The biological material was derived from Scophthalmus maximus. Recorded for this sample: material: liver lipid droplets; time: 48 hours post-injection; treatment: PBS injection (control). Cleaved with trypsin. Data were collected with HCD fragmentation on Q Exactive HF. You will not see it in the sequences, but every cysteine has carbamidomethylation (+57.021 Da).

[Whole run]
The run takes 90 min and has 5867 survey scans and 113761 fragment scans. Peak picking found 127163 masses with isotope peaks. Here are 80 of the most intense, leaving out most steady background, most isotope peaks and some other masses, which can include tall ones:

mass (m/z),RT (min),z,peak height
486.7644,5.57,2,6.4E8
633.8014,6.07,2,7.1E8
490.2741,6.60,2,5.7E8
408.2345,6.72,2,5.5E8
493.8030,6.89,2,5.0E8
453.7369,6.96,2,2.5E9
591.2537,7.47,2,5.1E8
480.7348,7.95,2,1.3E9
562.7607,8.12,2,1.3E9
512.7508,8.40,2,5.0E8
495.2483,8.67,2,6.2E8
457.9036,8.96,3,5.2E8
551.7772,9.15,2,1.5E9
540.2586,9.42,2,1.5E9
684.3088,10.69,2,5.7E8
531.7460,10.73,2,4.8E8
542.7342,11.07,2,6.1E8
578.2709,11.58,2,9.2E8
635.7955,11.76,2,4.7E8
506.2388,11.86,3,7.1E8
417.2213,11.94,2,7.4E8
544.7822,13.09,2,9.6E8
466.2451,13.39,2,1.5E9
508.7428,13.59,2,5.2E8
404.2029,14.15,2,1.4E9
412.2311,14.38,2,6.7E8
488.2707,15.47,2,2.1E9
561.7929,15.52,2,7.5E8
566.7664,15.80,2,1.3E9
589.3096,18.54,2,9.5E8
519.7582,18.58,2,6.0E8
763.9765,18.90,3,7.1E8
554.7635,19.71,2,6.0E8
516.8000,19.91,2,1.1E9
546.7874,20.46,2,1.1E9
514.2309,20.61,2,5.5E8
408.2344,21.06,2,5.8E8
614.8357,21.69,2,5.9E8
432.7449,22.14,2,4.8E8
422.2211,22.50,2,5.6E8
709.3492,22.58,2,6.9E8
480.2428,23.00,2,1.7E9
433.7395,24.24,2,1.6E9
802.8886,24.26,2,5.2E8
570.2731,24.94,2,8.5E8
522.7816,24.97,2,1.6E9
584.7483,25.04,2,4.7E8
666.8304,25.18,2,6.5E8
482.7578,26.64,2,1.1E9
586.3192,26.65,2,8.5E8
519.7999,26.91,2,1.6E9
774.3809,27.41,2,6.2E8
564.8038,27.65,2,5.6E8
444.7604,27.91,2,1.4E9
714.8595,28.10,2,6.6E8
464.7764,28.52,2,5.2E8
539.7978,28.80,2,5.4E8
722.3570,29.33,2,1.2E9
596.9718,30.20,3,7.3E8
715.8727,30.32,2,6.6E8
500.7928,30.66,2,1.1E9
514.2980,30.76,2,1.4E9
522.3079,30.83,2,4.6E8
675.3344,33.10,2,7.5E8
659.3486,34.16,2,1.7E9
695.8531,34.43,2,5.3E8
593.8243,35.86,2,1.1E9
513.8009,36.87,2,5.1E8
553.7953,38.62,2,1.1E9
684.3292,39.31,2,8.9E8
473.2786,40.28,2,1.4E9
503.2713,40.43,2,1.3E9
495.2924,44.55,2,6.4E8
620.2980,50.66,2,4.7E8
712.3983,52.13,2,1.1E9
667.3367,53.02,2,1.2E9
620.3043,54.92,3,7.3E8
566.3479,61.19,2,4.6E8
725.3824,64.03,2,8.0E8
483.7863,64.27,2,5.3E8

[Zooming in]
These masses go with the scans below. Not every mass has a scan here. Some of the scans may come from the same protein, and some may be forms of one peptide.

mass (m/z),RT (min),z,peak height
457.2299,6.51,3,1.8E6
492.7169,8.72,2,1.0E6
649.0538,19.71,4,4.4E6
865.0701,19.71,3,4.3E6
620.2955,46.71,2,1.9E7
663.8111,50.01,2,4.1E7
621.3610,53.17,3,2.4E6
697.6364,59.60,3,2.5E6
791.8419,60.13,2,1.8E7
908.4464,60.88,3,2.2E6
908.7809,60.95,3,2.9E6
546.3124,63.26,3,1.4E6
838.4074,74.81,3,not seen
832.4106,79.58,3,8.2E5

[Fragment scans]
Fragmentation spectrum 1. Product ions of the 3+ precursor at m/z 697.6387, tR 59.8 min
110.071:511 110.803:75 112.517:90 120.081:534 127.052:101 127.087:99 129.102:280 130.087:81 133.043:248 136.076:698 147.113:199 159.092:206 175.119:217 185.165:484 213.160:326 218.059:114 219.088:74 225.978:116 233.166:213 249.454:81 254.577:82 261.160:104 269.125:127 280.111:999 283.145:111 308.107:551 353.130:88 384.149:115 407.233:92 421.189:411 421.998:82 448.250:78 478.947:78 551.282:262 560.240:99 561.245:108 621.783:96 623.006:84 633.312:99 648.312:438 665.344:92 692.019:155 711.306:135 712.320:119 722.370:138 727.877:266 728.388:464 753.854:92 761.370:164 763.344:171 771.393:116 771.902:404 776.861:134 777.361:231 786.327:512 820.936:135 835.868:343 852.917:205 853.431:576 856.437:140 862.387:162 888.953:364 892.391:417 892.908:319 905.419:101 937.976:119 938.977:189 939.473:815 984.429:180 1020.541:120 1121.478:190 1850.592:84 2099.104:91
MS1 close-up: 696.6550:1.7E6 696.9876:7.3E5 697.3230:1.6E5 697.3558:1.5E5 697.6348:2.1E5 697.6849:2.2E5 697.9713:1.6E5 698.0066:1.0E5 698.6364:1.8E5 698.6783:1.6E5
Leading candidate: CFLVGMDFHCLCPSGYK (prob. 99%)
Source protein: a variant or close relative of trypsin (SMAX5B_016849, A0A2U9CDZ1)
Peaks accounted for:
immonium H 110.071
immonium F 120.081
y1-H2O 129.102
y1-NH3 130.087
a1 133.043
immonium Y 136.076
y1 147.113
a2 280.111
b2 308.107
b3 421.189
y5 551.282
y9++ 561.245
y6 711.306
y13++ 786.327
y14++ 835.868
y15++ 892.391
y8 984.429
y9 1121.478

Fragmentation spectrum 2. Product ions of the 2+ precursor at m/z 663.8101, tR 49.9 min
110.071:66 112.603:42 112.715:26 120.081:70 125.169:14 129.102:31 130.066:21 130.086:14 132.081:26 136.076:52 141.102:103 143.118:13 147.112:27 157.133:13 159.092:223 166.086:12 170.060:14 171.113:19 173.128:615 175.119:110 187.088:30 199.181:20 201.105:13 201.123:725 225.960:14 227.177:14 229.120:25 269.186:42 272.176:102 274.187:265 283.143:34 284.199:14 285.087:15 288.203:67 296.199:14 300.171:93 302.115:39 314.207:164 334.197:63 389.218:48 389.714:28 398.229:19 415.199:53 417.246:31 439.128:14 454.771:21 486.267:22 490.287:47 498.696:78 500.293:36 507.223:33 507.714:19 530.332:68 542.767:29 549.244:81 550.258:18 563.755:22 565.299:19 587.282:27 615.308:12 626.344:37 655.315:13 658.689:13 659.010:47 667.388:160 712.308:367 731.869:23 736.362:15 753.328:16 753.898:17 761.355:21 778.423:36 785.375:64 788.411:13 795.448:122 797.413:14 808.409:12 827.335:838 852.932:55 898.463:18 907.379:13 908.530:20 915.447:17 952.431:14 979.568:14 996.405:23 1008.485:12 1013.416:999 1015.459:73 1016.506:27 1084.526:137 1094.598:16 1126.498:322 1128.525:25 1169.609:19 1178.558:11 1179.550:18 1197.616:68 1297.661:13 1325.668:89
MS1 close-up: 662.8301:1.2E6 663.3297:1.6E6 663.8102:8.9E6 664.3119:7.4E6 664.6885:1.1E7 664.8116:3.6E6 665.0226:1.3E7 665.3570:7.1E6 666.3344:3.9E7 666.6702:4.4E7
Leading candidate: SLLWDYCDVR (prob. 99%)
Source protein: trypsin (SMAX5B_016849, A0A2U9CDZ1)
Peaks accounted for:
immonium Y 136.076
immonium W 159.092
a2 173.128
y1 175.119
internal LL-CO 199.181
b2 201.123
internal LL 227.177
internal LW-CO 272.176
y2 274.187
b3-H2O 296.199
internal LW 300.171
internal WD 302.115
b3 314.207
y3 389.218
internal LWD 415.199
internal DYC 439.128
y7-NH3++ 498.696
y4 549.244
y8++ 563.755
b5 615.308
y5 712.308
y6 827.335
y7 1013.416
y8 1126.498

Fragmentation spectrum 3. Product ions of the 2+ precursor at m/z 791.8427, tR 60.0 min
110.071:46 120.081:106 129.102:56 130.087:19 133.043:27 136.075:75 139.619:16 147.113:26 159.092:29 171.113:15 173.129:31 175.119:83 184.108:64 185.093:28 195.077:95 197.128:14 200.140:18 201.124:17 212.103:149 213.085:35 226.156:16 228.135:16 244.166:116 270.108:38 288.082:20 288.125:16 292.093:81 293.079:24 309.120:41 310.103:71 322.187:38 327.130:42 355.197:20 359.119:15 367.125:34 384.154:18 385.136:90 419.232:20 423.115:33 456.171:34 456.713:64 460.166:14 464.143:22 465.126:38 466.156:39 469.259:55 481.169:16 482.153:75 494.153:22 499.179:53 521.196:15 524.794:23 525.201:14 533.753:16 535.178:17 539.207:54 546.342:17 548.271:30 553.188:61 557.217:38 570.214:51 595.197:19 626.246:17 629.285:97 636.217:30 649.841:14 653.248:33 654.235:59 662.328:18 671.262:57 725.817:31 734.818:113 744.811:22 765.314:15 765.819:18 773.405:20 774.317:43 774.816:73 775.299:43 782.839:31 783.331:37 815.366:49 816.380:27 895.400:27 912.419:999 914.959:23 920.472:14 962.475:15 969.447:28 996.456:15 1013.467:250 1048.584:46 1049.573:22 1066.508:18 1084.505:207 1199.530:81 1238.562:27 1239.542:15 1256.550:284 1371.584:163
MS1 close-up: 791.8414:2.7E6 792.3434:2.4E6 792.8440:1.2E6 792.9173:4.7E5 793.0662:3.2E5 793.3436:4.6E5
Leading candidate: NPDGDATPWCFFR (prob. 99%)
Source protein: trypsin (SMAX5B_016849, A0A2U9CDZ1)
Peaks accounted for:
immonium F 120.081
immonium C(cam) 133.043
immonium W 159.092
y1 175.119
a2 184.108
internal PD-CO 185.093
b2-NH3 195.077
b2 212.103
internal PD 213.085
internal PDG 270.108
internal DGD 288.082
b3-H2O 309.120
b3-NH3 310.103
y2 322.187
b3 327.130
internal DGDA 359.119
b4-NH3 367.125
b4 384.154
internal PDGD 385.136
internal PDGDA 456.171
y6++ 456.713
y3 469.259
b5-H2O 481.169
b5-NH3 482.153
b5 499.179
y8-H2O++ 533.753
b6-NH3 553.188
internal PDGDAT 557.217
b6 570.214
y4 629.285
b7-H2O 653.248
b7-NH3 654.235
b7 671.262
y12-H2O++ 725.817
y12++ 734.818
p-H2O++ 782.839
p-NH3++ 783.331
y5 815.366
y6-NH3 895.400
y6 912.419
y7 1013.467
y8 1084.505
y9 1199.530
y10 1256.550
y11 1371.584

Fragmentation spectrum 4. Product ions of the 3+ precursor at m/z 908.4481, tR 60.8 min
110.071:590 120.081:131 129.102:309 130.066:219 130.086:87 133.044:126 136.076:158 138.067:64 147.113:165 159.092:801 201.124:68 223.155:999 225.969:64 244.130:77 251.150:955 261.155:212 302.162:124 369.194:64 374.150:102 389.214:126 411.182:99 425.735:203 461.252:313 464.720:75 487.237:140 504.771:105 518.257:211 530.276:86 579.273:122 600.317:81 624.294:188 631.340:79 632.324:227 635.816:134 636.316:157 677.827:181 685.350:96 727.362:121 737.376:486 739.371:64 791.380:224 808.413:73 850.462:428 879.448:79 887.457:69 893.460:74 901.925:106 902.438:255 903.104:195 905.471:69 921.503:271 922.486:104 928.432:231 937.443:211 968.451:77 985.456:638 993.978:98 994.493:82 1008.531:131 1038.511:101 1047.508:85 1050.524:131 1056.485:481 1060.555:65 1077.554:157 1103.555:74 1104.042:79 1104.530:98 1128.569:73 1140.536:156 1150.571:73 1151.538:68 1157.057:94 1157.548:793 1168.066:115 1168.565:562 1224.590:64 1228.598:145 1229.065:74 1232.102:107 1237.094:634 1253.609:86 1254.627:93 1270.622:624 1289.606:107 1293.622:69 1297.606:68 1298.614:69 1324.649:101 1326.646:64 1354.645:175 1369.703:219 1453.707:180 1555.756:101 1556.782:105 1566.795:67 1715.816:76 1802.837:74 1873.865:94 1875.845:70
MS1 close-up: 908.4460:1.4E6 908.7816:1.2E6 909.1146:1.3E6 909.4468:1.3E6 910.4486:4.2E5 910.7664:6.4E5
Leading candidate: HICGGVLIASCWVLTAGHCIEQNK (prob. 99%)
Source protein: trypsin (SMAX5B_016849, A0A2U9CDZ1)
Peaks accounted for:
immonium H 110.071
y1-H2O 129.102
y1-NH3 130.086
immonium C(cam) 133.044
y1 147.113
immonium W 159.092
a2 223.155
y2-NH3 244.130
b2 251.150
y2 261.155
b7++ 369.194
internal CGGV 374.150
y3 389.214
b3 411.182
b8++ 425.735
b9++ 461.252
y7++ 464.720
b10++ 504.771
y4 518.257
y10++ 579.273
b6 624.294
y5 631.340
y11++ 635.816
y11++ isotope 636.316
b12++ 677.827
y12++ 685.350
b13++ 727.362
b7 737.376
y6 791.380
b8 850.462
y15++ 901.925
p-H2O+++ 902.438
b9 921.503
y7 928.432
y16++ 937.443
y8 985.456
y17++ 993.978
b10 1008.531
y18++ 1050.524
y9 1056.485
b20++ 1103.555
y20++ 1128.569
b11-H2O 1150.571
y10 1157.548
b21++ 1168.066
b11 1168.565
y22-NH3++ 1228.598
b22++ 1232.102
y22++ 1237.094
y11-NH3 1253.609
y11 1270.622
y23++ 1293.622
a12 1326.646
b12 1354.645
y12 1369.703
b13 1453.707
y13 1555.756
b14 1566.795
y14 1715.816
y15 1802.837
y16 1873.865

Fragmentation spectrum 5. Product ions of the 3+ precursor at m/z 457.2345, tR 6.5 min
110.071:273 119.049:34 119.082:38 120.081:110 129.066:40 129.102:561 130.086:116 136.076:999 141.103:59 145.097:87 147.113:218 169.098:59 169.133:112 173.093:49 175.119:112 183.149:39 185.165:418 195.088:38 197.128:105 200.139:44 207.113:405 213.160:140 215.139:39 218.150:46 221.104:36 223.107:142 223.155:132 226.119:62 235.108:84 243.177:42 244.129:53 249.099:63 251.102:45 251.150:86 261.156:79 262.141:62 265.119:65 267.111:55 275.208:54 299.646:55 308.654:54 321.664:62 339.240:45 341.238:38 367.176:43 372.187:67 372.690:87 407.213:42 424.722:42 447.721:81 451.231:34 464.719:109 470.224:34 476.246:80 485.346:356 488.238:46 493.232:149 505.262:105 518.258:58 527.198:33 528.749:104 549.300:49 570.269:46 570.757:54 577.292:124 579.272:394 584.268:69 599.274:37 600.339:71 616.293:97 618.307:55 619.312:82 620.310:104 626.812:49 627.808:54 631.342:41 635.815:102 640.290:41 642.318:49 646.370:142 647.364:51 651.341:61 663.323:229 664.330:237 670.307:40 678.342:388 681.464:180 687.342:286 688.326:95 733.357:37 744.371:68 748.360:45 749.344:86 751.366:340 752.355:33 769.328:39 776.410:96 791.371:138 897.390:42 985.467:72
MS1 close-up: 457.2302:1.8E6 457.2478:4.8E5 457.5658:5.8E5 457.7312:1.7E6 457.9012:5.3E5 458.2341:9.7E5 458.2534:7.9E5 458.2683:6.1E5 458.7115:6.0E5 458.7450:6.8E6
Relative to scan 4, this peptide measures about 1353.64 Da lighter. The peaks in common include that scan's y1, y2, y4, y5, y6, y7++, y10++ and y11++. Shifted by that mass: that scan's b14 to 213.160 (b2 here).
Leading candidate: VLTAGHCIEQNK (prob. 99%)
Source protein: trypsin (SMAX5B_016849, A0A2U9CDZ1)
Peaks accounted for:
immonium H 110.071
y1-H2O 129.102
y1-NH3 130.086
y1 147.113
a2 185.165
b2 213.160
y2-NH3 244.129
y2 261.156
internal TAGH 367.176
y3-NH3 372.187
p-H2O+++ 451.231
y7++ 464.719
y8++ 493.232
y4 518.258
y9++ 528.749
y10-H2O++ 570.269
y10-NH3++ 570.757
y10++ 579.272
y11-H2O++ 626.812
y5 631.342
y11++ 635.815
y6 791.371

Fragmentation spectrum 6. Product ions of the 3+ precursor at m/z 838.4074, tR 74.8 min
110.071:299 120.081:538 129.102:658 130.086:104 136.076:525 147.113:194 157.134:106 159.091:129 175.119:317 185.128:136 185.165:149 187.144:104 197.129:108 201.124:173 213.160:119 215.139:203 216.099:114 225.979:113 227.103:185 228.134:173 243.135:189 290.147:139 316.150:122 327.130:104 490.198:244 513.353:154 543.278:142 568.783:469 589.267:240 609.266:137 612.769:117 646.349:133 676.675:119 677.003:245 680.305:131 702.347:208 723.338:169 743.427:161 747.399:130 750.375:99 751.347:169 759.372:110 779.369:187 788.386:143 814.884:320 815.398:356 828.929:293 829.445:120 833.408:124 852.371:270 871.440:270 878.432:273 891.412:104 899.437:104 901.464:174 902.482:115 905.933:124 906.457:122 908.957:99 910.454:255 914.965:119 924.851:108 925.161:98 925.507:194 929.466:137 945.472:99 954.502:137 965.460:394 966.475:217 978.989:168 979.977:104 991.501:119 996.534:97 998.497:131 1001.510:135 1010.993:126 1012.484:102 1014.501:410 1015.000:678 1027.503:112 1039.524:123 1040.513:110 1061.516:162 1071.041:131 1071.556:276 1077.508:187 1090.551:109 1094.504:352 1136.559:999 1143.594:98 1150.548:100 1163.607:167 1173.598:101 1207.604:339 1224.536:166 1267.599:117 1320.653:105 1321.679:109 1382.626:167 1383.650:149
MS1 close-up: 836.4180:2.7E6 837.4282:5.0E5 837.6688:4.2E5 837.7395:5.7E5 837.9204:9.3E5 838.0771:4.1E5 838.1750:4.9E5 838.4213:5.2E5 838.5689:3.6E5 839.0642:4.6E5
Leading candidate: DM[+15.9949]QVVIGGLSLDMPEYTEQTLR at M+2 (prob. 99%)
Source protein: trypsin (SMAX5B_016849, A0A2U9CDZ1)
Peaks accounted for:
immonium Y 136.076
y1 175.119
internal IGG 228.134
internal SLD 316.150
b3-CH4SO 327.130
b4 490.198
y9++ 568.783
b5 589.267
y5 646.349
b6 702.347
y6 747.399
b7 759.372
y7 910.454
b9 929.466
b10-H2O 998.497
y9 1136.559
y10 1267.599
y11 1382.626

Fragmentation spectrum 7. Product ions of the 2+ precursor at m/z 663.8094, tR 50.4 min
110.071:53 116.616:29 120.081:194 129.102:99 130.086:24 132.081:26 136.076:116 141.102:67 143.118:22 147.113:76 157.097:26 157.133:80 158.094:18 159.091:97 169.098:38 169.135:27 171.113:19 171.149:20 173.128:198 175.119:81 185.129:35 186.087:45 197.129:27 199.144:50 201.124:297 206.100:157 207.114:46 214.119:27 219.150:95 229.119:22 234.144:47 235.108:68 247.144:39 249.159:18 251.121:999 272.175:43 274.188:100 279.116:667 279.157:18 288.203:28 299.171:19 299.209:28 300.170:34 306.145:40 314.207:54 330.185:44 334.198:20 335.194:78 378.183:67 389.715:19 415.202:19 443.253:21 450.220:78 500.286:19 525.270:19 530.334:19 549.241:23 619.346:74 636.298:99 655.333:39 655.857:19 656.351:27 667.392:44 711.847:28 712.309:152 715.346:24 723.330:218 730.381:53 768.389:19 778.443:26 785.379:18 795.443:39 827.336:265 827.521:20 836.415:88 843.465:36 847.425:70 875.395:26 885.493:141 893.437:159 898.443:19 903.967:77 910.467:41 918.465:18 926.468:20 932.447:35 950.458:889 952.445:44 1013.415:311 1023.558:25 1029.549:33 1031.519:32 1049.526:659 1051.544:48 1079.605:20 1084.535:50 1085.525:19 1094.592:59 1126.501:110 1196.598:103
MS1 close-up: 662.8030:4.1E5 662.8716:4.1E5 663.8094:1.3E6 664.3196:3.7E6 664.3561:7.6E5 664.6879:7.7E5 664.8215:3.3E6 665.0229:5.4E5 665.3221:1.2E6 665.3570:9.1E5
Same precursor as scan 2. Recurring here: that scan's b3, y1, y2, y4, y5, y6, y7 and y8.
Leading candidate: SLLWDYCDVR (prob. 99%)
Source protein: trypsin (SMAX5B_016849, A0A2U9CDZ1)
Peaks accounted for:
immonium Y 136.076
y1-NH3 158.094
immonium W 159.091
a2 173.128
y1 175.119
b2 201.124
y2 274.188
b3 314.207
b4 500.286
y4 549.241
y5 712.309
y6 827.336
y7 1013.415
y8 1126.501

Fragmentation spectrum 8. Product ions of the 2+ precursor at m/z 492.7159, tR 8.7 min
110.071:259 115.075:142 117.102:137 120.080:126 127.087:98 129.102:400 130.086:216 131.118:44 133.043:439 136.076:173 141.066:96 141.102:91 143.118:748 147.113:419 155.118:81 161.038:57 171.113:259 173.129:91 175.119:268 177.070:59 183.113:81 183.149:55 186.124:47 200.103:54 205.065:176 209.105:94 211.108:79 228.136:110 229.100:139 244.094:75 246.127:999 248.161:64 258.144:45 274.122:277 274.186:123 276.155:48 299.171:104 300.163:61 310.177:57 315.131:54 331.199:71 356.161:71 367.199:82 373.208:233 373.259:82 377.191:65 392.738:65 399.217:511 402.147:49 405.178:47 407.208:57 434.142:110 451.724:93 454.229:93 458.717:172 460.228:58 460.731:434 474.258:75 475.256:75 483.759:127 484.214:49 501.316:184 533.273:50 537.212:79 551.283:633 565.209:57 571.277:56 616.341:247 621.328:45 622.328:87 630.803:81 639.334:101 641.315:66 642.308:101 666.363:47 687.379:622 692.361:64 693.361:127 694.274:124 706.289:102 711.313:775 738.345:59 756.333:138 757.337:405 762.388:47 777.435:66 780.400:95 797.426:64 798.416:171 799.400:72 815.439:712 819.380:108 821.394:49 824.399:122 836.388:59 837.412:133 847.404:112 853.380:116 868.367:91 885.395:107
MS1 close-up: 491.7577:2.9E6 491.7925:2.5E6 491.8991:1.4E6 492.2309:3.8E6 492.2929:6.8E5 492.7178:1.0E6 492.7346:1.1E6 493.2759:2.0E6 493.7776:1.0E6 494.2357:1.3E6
Compared with scan 1, this peptide measures about 1106.48 Da lighter. Shared peaks include scan 1's y1, y5 and y6.
Leading candidate: CLCPSGYK (prob. 99%)
Source protein: a variant or close relative of trypsin (SMAX5B_016849, A0A2U9CDZ1)
Peaks accounted for:
y1-H2O 129.102
y1-NH3 130.086
a1 133.043
immonium Y 136.076
y1 147.113
a2 246.127
b2 274.122
y2 310.177
y6++ 356.161
y3 367.199
internal CPSG 402.147
internal PSGY 405.178
y4 454.229
y5-H2O 533.273
y5 551.283
y6 711.313
y7 824.399

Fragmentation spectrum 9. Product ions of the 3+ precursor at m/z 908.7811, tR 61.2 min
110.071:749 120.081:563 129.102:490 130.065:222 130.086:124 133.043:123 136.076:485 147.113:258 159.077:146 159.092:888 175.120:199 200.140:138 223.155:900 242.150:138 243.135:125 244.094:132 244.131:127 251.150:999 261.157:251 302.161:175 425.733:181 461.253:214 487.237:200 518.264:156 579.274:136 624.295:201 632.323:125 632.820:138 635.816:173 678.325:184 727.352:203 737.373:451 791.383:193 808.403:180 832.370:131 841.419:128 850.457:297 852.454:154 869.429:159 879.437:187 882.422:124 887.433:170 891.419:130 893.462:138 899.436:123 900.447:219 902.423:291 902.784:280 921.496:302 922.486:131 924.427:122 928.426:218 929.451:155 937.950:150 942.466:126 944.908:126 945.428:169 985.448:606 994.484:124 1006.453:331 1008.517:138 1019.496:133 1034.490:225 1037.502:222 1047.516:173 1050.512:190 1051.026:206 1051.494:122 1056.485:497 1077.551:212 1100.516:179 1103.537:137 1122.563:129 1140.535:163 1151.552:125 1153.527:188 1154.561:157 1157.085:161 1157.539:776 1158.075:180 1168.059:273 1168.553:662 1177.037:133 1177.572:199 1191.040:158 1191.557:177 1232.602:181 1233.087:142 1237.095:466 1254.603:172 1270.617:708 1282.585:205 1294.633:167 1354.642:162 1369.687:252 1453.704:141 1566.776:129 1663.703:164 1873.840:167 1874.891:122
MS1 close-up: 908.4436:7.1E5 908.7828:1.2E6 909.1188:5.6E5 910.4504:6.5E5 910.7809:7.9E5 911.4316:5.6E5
Leading candidate: HICGGVLIASCWVLTAGHCIEQNK at M+1 (prob. 99%)
Source protein: trypsin (SMAX5B_016849, A0A2U9CDZ1)
Peaks accounted for:
immonium H 110.071
y1-H2O 129.102
y1-NH3 130.086
immonium C(cam) 133.043
y1 147.113
internal AS 159.077
immonium W 159.092
a2 223.155
internal IE 243.135
y2-NH3 244.131
b2 251.150
y2 261.157
b8++ 425.733
b9++ 461.253
y4 518.264
y10++ 579.274
b6 624.295
y11++ 635.816
b13++ 727.352
b7 737.373
y6 791.383
b8 850.457
p-NH3+++ 902.784
b9 921.496
y7 928.426
y8 985.448
b10 1008.517
y18++ 1050.512
y9 1056.485
b20++ 1103.537
y21++ 1157.085
y10 1157.539
b21++ 1168.059
b11 1168.553
y22++ 1237.095
y11 1270.617
b12 1354.642
y12 1369.687
b13 1453.704
b14 1566.776
y16 1873.840

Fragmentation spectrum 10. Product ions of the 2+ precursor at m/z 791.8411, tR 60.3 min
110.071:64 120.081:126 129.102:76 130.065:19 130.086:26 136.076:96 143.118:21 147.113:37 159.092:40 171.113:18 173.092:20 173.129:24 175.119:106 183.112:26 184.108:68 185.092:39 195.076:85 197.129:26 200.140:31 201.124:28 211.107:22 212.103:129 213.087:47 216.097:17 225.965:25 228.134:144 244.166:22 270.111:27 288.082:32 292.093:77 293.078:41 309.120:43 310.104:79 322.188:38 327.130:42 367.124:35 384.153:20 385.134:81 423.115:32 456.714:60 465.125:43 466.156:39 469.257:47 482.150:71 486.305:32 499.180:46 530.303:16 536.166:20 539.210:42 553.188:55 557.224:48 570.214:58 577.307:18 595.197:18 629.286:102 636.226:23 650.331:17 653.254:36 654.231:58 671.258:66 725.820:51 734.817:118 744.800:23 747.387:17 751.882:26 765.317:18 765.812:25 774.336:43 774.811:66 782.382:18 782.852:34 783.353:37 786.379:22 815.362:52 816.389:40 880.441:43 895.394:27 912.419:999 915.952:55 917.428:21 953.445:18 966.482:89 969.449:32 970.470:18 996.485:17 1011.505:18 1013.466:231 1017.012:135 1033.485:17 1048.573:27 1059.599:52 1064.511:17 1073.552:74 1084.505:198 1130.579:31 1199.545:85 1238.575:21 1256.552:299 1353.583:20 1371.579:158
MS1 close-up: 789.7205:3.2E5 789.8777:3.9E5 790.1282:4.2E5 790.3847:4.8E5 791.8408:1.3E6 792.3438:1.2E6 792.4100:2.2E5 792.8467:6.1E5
Same precursor as scan 3 and at about the same time. The peaks in common include scan 3's y5, y6, y6++, y7, y8, y10, y11 and y12++.
Leading candidate: NPDGDATPWCFFR (prob. 99%)
Source protein: trypsin (SMAX5B_016849, A0A2U9CDZ1)
Peaks accounted for:
immonium F 120.081
immonium W 159.092
internal AT 173.092
y1 175.119
a2 184.108
internal PD-CO 185.092
b2-NH3 195.076
b2 212.103
internal PD 213.087
internal PDG 270.111
internal DGD 288.082
b3-H2O 309.120
b3-NH3 310.104
y2 322.188
b3 327.130
b4-NH3 367.124
b4 384.153
internal PDGD 385.134
y6++ 456.714
y3 469.257
b5-NH3 482.150
b5 499.180
b6-NH3 553.188
internal PDGDAT 557.224
b6 570.214
y4 629.286
b7-H2O 653.254
b7-NH3 654.231
b7 671.258
y12-H2O++ 725.820
y12++ 734.817
y5 815.362
y6-NH3 895.394
y6 912.419
y7 1013.466
y8 1084.505
y10 1256.552
y11-H2O 1353.583
y11 1371.579

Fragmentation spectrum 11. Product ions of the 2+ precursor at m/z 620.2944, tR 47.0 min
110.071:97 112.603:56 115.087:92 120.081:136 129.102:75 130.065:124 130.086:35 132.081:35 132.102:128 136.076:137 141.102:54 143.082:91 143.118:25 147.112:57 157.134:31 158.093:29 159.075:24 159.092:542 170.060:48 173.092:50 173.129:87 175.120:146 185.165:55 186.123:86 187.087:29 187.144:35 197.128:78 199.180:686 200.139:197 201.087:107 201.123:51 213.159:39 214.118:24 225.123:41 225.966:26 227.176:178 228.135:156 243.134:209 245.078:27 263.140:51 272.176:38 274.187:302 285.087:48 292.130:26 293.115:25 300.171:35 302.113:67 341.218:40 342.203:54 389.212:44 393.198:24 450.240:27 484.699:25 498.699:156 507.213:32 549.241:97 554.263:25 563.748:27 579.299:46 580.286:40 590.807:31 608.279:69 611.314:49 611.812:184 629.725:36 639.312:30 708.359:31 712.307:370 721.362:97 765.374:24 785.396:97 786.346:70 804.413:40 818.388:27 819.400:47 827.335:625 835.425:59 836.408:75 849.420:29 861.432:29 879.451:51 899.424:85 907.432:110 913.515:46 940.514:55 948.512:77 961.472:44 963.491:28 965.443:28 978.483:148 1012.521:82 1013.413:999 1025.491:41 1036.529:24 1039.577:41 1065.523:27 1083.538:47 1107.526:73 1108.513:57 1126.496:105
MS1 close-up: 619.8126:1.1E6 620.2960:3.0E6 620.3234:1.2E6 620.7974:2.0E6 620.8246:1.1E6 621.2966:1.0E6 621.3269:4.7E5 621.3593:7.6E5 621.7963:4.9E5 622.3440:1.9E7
Compared with scan 7, the neutral mass is about 87.03 Da lighter. The peaks in common include that scan's y1, y2, y4, y5, y6, y7 and y8. Shifted by that mass: scan 7's b3 to 227.176 (b2 here).
Leading candidate: LLWDYCDVR (prob. 99%)
Source protein: trypsin (SMAX5B_016849, A0A2U9CDZ1)
Peaks accounted for:
immonium Y 136.076
y1-NH3 158.093
immonium W 159.092
y1 175.120
a2 199.180
b2 227.176
internal LW-CO 272.176
y2 274.187
internal LW 300.171
internal WD 302.113
y3 389.212
y7-NH3++ 498.699
y7++ 507.213
y4 549.241
y8++ 563.748
y5 712.307
y6 827.335
y7 1013.413
y8 1126.496

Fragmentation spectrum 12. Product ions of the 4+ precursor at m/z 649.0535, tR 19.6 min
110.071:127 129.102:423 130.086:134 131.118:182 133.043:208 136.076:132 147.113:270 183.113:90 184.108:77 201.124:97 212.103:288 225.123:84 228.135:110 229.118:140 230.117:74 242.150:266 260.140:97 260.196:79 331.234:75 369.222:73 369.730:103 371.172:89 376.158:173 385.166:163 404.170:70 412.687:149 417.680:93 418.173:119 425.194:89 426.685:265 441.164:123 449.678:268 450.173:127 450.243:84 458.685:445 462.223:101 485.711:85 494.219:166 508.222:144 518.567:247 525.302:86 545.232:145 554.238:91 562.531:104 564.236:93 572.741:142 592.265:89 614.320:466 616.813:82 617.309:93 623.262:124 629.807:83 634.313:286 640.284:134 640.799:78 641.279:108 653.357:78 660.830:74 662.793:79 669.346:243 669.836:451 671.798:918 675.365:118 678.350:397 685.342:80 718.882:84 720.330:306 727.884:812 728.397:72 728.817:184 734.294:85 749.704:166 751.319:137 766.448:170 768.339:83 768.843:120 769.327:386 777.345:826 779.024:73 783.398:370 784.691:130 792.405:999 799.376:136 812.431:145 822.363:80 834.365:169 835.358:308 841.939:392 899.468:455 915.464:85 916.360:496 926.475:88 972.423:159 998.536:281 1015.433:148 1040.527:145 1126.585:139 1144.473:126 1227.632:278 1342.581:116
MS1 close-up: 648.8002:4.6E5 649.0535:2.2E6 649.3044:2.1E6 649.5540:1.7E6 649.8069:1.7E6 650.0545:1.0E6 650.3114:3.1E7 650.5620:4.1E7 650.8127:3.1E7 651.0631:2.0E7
Leading candidate: LQKPEGLCNPNPCLHN[+0.9840]GVCEQK (prob. 99%)
Source protein: a variant or close relative of trypsin (SMAX5B_016849, A0A2U9CDZ1)
Peaks accounted for:
immonium H 110.071
y1-H2O 129.102
y1-NH3 130.086
immonium C(cam) 133.043
y1 147.113
b2-NH3 225.123
b2 242.150
internal PCL 371.172
y13+++ 518.567
y4 564.236
b11-H2O++ 617.309
y10++ 623.262
b6 653.357
y11-H2O++ 662.793
y11++ 671.798
y6 720.330
y12++ 728.817
b7 766.448
y13-H2O++ 768.339
y13-NH3++ 768.843
y13++ 777.345
y20+++ 784.691
y14++ 834.365
y7 835.358
b8 926.475
y8 972.423
b9 1040.527
y11 1342.581

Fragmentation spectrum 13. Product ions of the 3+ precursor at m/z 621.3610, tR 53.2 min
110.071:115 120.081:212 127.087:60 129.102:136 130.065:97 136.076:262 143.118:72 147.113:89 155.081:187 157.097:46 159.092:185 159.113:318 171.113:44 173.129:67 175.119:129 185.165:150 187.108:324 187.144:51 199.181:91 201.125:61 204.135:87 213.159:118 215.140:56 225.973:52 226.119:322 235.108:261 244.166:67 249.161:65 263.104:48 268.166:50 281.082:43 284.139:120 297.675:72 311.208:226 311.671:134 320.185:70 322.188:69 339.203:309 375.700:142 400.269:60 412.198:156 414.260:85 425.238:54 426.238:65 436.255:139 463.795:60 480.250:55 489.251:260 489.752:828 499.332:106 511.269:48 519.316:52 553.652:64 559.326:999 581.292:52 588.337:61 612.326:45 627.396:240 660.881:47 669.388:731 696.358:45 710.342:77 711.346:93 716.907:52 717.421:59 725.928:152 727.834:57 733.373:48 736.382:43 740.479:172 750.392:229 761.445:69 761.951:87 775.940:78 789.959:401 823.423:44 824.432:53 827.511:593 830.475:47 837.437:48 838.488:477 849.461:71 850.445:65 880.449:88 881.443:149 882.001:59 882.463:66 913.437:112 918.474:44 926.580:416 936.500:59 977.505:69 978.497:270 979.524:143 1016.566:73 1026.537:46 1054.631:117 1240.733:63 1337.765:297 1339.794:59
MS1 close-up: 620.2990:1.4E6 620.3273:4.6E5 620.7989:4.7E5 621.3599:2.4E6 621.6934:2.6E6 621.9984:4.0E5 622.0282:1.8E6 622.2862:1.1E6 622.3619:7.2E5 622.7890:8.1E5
Leading candidate: VSPGALPWQVSLQVRPK (prob. 99%)
Source protein: trypsin (SMAX5B_016849, A0A2U9CDZ1)
Peaks accounted for:
y1-H2O 129.102
y1 147.113
immonium W 159.092
a2 159.113
b2 187.108
internal PGA 226.119
y2 244.166
internal PGAL 339.203
y3 400.269
internal PWQ 412.198
y7++ 414.260
internal PGALP 436.255
y8++ 463.795
y4 499.332
internal PWQV 511.269
y9-NH3++ 519.316
y15+++ 559.326
y16+++ 588.337
y5 627.396
y11-NH3++ 660.881
y11++ 669.388
y12-NH3++ 717.421
y12++ 725.928
y6 740.479
y13++ 761.445
y13++ isotope 761.951
y14++ 789.959
y7 827.511
y15++ 838.488
y16++ 882.001
b9-H2O 918.474
y8 926.580
b9 936.500
y9 1054.631
y10 1240.733
y11 1337.765
Probable second peptide in the scan: DFPGIETFEGK [z=2] - y2 204.135, b2 263.104, y4 480.250, y5 581.292, y6 710.342, y7 823.423, y8 880.449

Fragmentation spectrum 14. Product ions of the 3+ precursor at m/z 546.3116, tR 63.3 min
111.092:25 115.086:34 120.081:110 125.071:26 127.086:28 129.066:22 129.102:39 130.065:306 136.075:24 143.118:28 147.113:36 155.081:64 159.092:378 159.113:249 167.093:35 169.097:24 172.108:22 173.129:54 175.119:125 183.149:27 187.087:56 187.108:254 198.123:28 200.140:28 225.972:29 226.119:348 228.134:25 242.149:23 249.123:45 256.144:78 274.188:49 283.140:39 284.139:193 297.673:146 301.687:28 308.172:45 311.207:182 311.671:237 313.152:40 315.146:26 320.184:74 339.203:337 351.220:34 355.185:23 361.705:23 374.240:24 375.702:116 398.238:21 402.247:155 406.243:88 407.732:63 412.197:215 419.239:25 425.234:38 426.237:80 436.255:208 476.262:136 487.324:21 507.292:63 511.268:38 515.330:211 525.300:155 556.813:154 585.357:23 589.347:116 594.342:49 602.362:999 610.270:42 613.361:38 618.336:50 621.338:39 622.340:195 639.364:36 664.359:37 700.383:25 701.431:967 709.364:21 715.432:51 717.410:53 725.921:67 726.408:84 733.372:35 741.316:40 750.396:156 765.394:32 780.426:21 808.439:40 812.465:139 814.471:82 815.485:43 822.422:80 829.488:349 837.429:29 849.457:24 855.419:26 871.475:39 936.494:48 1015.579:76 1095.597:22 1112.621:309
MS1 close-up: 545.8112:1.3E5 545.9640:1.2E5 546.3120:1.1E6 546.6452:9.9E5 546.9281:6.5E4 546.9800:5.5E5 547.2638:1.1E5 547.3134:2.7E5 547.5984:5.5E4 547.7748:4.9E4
Against scan 13, this peptide measures about 225.15 Da lighter. Recurring here: that scan's b2 and b9. Shifted by that mass: scan 13's y3 to 175.119 (y1 here), y4 to 274.188 (y2 here), y5 to 402.247 (y3 here), y6 to 515.330 (y4 here), y7 to 602.362 (y5 here).
Leading candidate: VSPGALPWQVSLQVR (prob. 99%)
Source protein: trypsin (SMAX5B_016849, A0A2U9CDZ1)
Peaks accounted for:
internal PG-CO 127.086
internal GA 129.066
internal PG 155.081
immonium W 159.092
a2 159.113
b2-H2O 169.097
y1 175.119
b2 187.108
internal QV-CO 200.140
internal PGA 226.119
internal QV 228.134
internal LQ 242.149
internal PW-CO 256.144
y2 274.188
internal PW 284.139
y5++ 301.687
internal SPGA 313.152
internal WQ 315.146
internal PGAL 339.203
y6++ 351.220
y3 402.247
y7-H2O++ 406.243
internal PWQ 412.197
internal PGALP 436.255
b6-H2O 507.292
internal PWQV 511.268
y4 515.330
b6 525.300
y9++ 556.813
y5 602.362
y10++ 613.361
y6 701.431
y13-NH3++ 717.410
y13++ 725.921
b8 808.439
y7-NH3 812.465
y7 829.488
b9 936.494
y8 1015.579
y9-NH3 1095.597
y9 1112.621

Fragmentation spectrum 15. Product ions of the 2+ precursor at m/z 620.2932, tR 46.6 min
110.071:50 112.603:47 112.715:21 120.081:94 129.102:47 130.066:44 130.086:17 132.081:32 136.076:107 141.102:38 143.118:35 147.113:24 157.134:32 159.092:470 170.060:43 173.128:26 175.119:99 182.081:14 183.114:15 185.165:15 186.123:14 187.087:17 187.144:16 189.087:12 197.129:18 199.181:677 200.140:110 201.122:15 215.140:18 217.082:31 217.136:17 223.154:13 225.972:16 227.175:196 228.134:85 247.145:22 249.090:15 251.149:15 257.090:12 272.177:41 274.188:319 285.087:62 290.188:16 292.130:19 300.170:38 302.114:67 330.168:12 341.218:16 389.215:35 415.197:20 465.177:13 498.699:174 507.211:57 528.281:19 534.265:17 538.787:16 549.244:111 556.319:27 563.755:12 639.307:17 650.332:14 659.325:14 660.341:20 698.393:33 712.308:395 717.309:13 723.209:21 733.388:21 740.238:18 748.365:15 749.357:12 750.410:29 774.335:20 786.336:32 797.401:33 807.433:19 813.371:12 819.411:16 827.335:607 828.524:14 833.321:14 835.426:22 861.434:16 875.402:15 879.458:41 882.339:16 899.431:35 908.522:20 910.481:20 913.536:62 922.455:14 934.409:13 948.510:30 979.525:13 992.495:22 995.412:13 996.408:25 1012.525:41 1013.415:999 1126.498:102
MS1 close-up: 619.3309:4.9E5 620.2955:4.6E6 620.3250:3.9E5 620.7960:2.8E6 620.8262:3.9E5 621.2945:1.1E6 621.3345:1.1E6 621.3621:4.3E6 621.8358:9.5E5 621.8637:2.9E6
Same precursor as scan 11 and at about the same time. Recurring here: that scan's y3, y4, y5, y6, y7, y7++, y8 and y8++.
Leading candidate: LLWDYCDVR (prob. 99%)
Source protein: trypsin (SMAX5B_016849, A0A2U9CDZ1)
Peaks accounted for:
immonium Y 136.076
immonium W 159.092
y1 175.119
a2 199.181
b2 227.175
internal LW-CO 272.177
y2 274.188
internal LW 300.170
internal WD 302.114
y3 389.215
internal LWD 415.197
internal WDY 465.177
y7-NH3++ 498.699
y7++ 507.211
b4 528.281
y4 549.244
y8++ 563.755
y5 712.308
y6 827.335
y7-H2O 995.412
y7 1013.415
y8 1126.498

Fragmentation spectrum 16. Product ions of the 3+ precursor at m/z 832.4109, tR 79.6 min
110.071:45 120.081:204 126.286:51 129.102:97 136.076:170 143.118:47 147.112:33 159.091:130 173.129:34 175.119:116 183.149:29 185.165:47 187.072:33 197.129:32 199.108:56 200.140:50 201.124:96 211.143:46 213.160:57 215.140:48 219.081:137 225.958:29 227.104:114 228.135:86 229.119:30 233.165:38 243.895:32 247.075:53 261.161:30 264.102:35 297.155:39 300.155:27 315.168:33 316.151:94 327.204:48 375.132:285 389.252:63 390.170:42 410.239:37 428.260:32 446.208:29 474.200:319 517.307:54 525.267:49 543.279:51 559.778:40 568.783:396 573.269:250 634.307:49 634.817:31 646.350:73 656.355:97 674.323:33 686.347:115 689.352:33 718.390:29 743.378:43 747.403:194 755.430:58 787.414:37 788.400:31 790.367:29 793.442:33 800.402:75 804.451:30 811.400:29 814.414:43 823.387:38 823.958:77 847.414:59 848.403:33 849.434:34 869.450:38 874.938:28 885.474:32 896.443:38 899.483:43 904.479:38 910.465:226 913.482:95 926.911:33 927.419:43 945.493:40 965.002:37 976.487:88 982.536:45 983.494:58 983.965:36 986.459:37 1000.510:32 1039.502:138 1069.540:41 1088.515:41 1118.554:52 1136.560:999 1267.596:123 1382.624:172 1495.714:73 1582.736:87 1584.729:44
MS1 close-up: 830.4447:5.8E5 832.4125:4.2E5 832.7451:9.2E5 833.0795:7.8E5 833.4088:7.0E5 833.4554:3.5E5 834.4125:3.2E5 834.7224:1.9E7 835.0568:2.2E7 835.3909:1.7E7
Leading candidate: DMQVVIGGLSLDMPEYTEQTLR (prob. 99%)
Source protein: trypsin (SMAX5B_016849, A0A2U9CDZ1)
Peaks accounted for:
immonium Y 136.076
internal LS-CO 173.129
y1 175.119
internal VI-CO 185.165
internal TL-H2O 197.129
internal PE-CO 199.108
internal QV-CO 200.140
internal LS 201.124
internal VI 213.160
internal TL 215.140
a2 219.081
internal PE 227.104
internal QV 228.135
internal LD 229.119
b2 247.075
y5-NH3++ 315.168
internal SLD 316.151
internal QVV 327.204
b3 375.132
y3 389.252
a4 446.208
b4 474.200
y4 517.307
y9-H2O++ 559.778
y9++ 568.783
b5 573.269
y10++ 634.307
y5 646.350
b6 686.347
b7 743.378
y6 747.403
b8 800.402
y14++ 848.403
b9-NH3 896.443
y7 910.465
b9 913.482
b10-NH3 983.494
b10 1000.510
y8 1039.502
y9-H2O 1118.554
y9 1136.560
y10 1267.596
y11 1382.624
y12 1495.714
y13 1582.736

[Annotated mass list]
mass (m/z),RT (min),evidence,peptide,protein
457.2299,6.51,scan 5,VLTAGHCIEQNK,trypsin (A0A2U9CDZ1)
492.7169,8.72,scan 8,CLCPSGYK,a variant or close relative of trypsin (A0A2U9CDZ1)
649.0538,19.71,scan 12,LQKPEGLCNPNPCLHN[+0.9840]GVCEQK,a variant or close relative of trypsin (A0A2U9CDZ1)
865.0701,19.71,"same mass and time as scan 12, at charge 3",LQKPEGLCNPNPCLHN[+0.9840]GVCEQK,a variant or close relative of trypsin (A0A2U9CDZ1)
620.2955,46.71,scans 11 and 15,LLWDYCDVR,trypsin (A0A2U9CDZ1)
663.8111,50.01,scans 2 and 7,SLLWDYCDVR,trypsin (A0A2U9CDZ1)
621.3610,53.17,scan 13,VSPGALPWQVSLQVRPK,trypsin (A0A2U9CDZ1)
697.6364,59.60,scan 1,CFLVGMDFHCLCPSGYK,a variant or close relative of trypsin (A0A2U9CDZ1)
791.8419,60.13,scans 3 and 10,NPDGDATPWCFFR,trypsin (A0A2U9CDZ1)
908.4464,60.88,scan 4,HICGGVLIASCWVLTAGHCIEQNK,trypsin (A0A2U9CDZ1)
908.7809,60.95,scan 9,HICGGVLIASCWVLTAGHCIEQNK at M+1,trypsin (A0A2U9CDZ1)
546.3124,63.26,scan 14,VSPGALPWQVSLQVR,trypsin (A0A2U9CDZ1)
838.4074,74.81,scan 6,DM[+15.9949]QVVIGGLSLDMPEYTEQTLR at M+2,trypsin (A0A2U9CDZ1)
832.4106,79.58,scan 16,DMQVVIGGLSLDMPEYTEQTLR,trypsin (A0A2U9CDZ1)

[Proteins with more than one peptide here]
- Scans 1, 2, 3, 4, 5, 6, 7, 8, 9, 10, 11, 12, 13, 14, 15 and 16: 11 peptides of trypsin (SMAX5B_016849, A0A2U9CDZ1) or of its close relatives.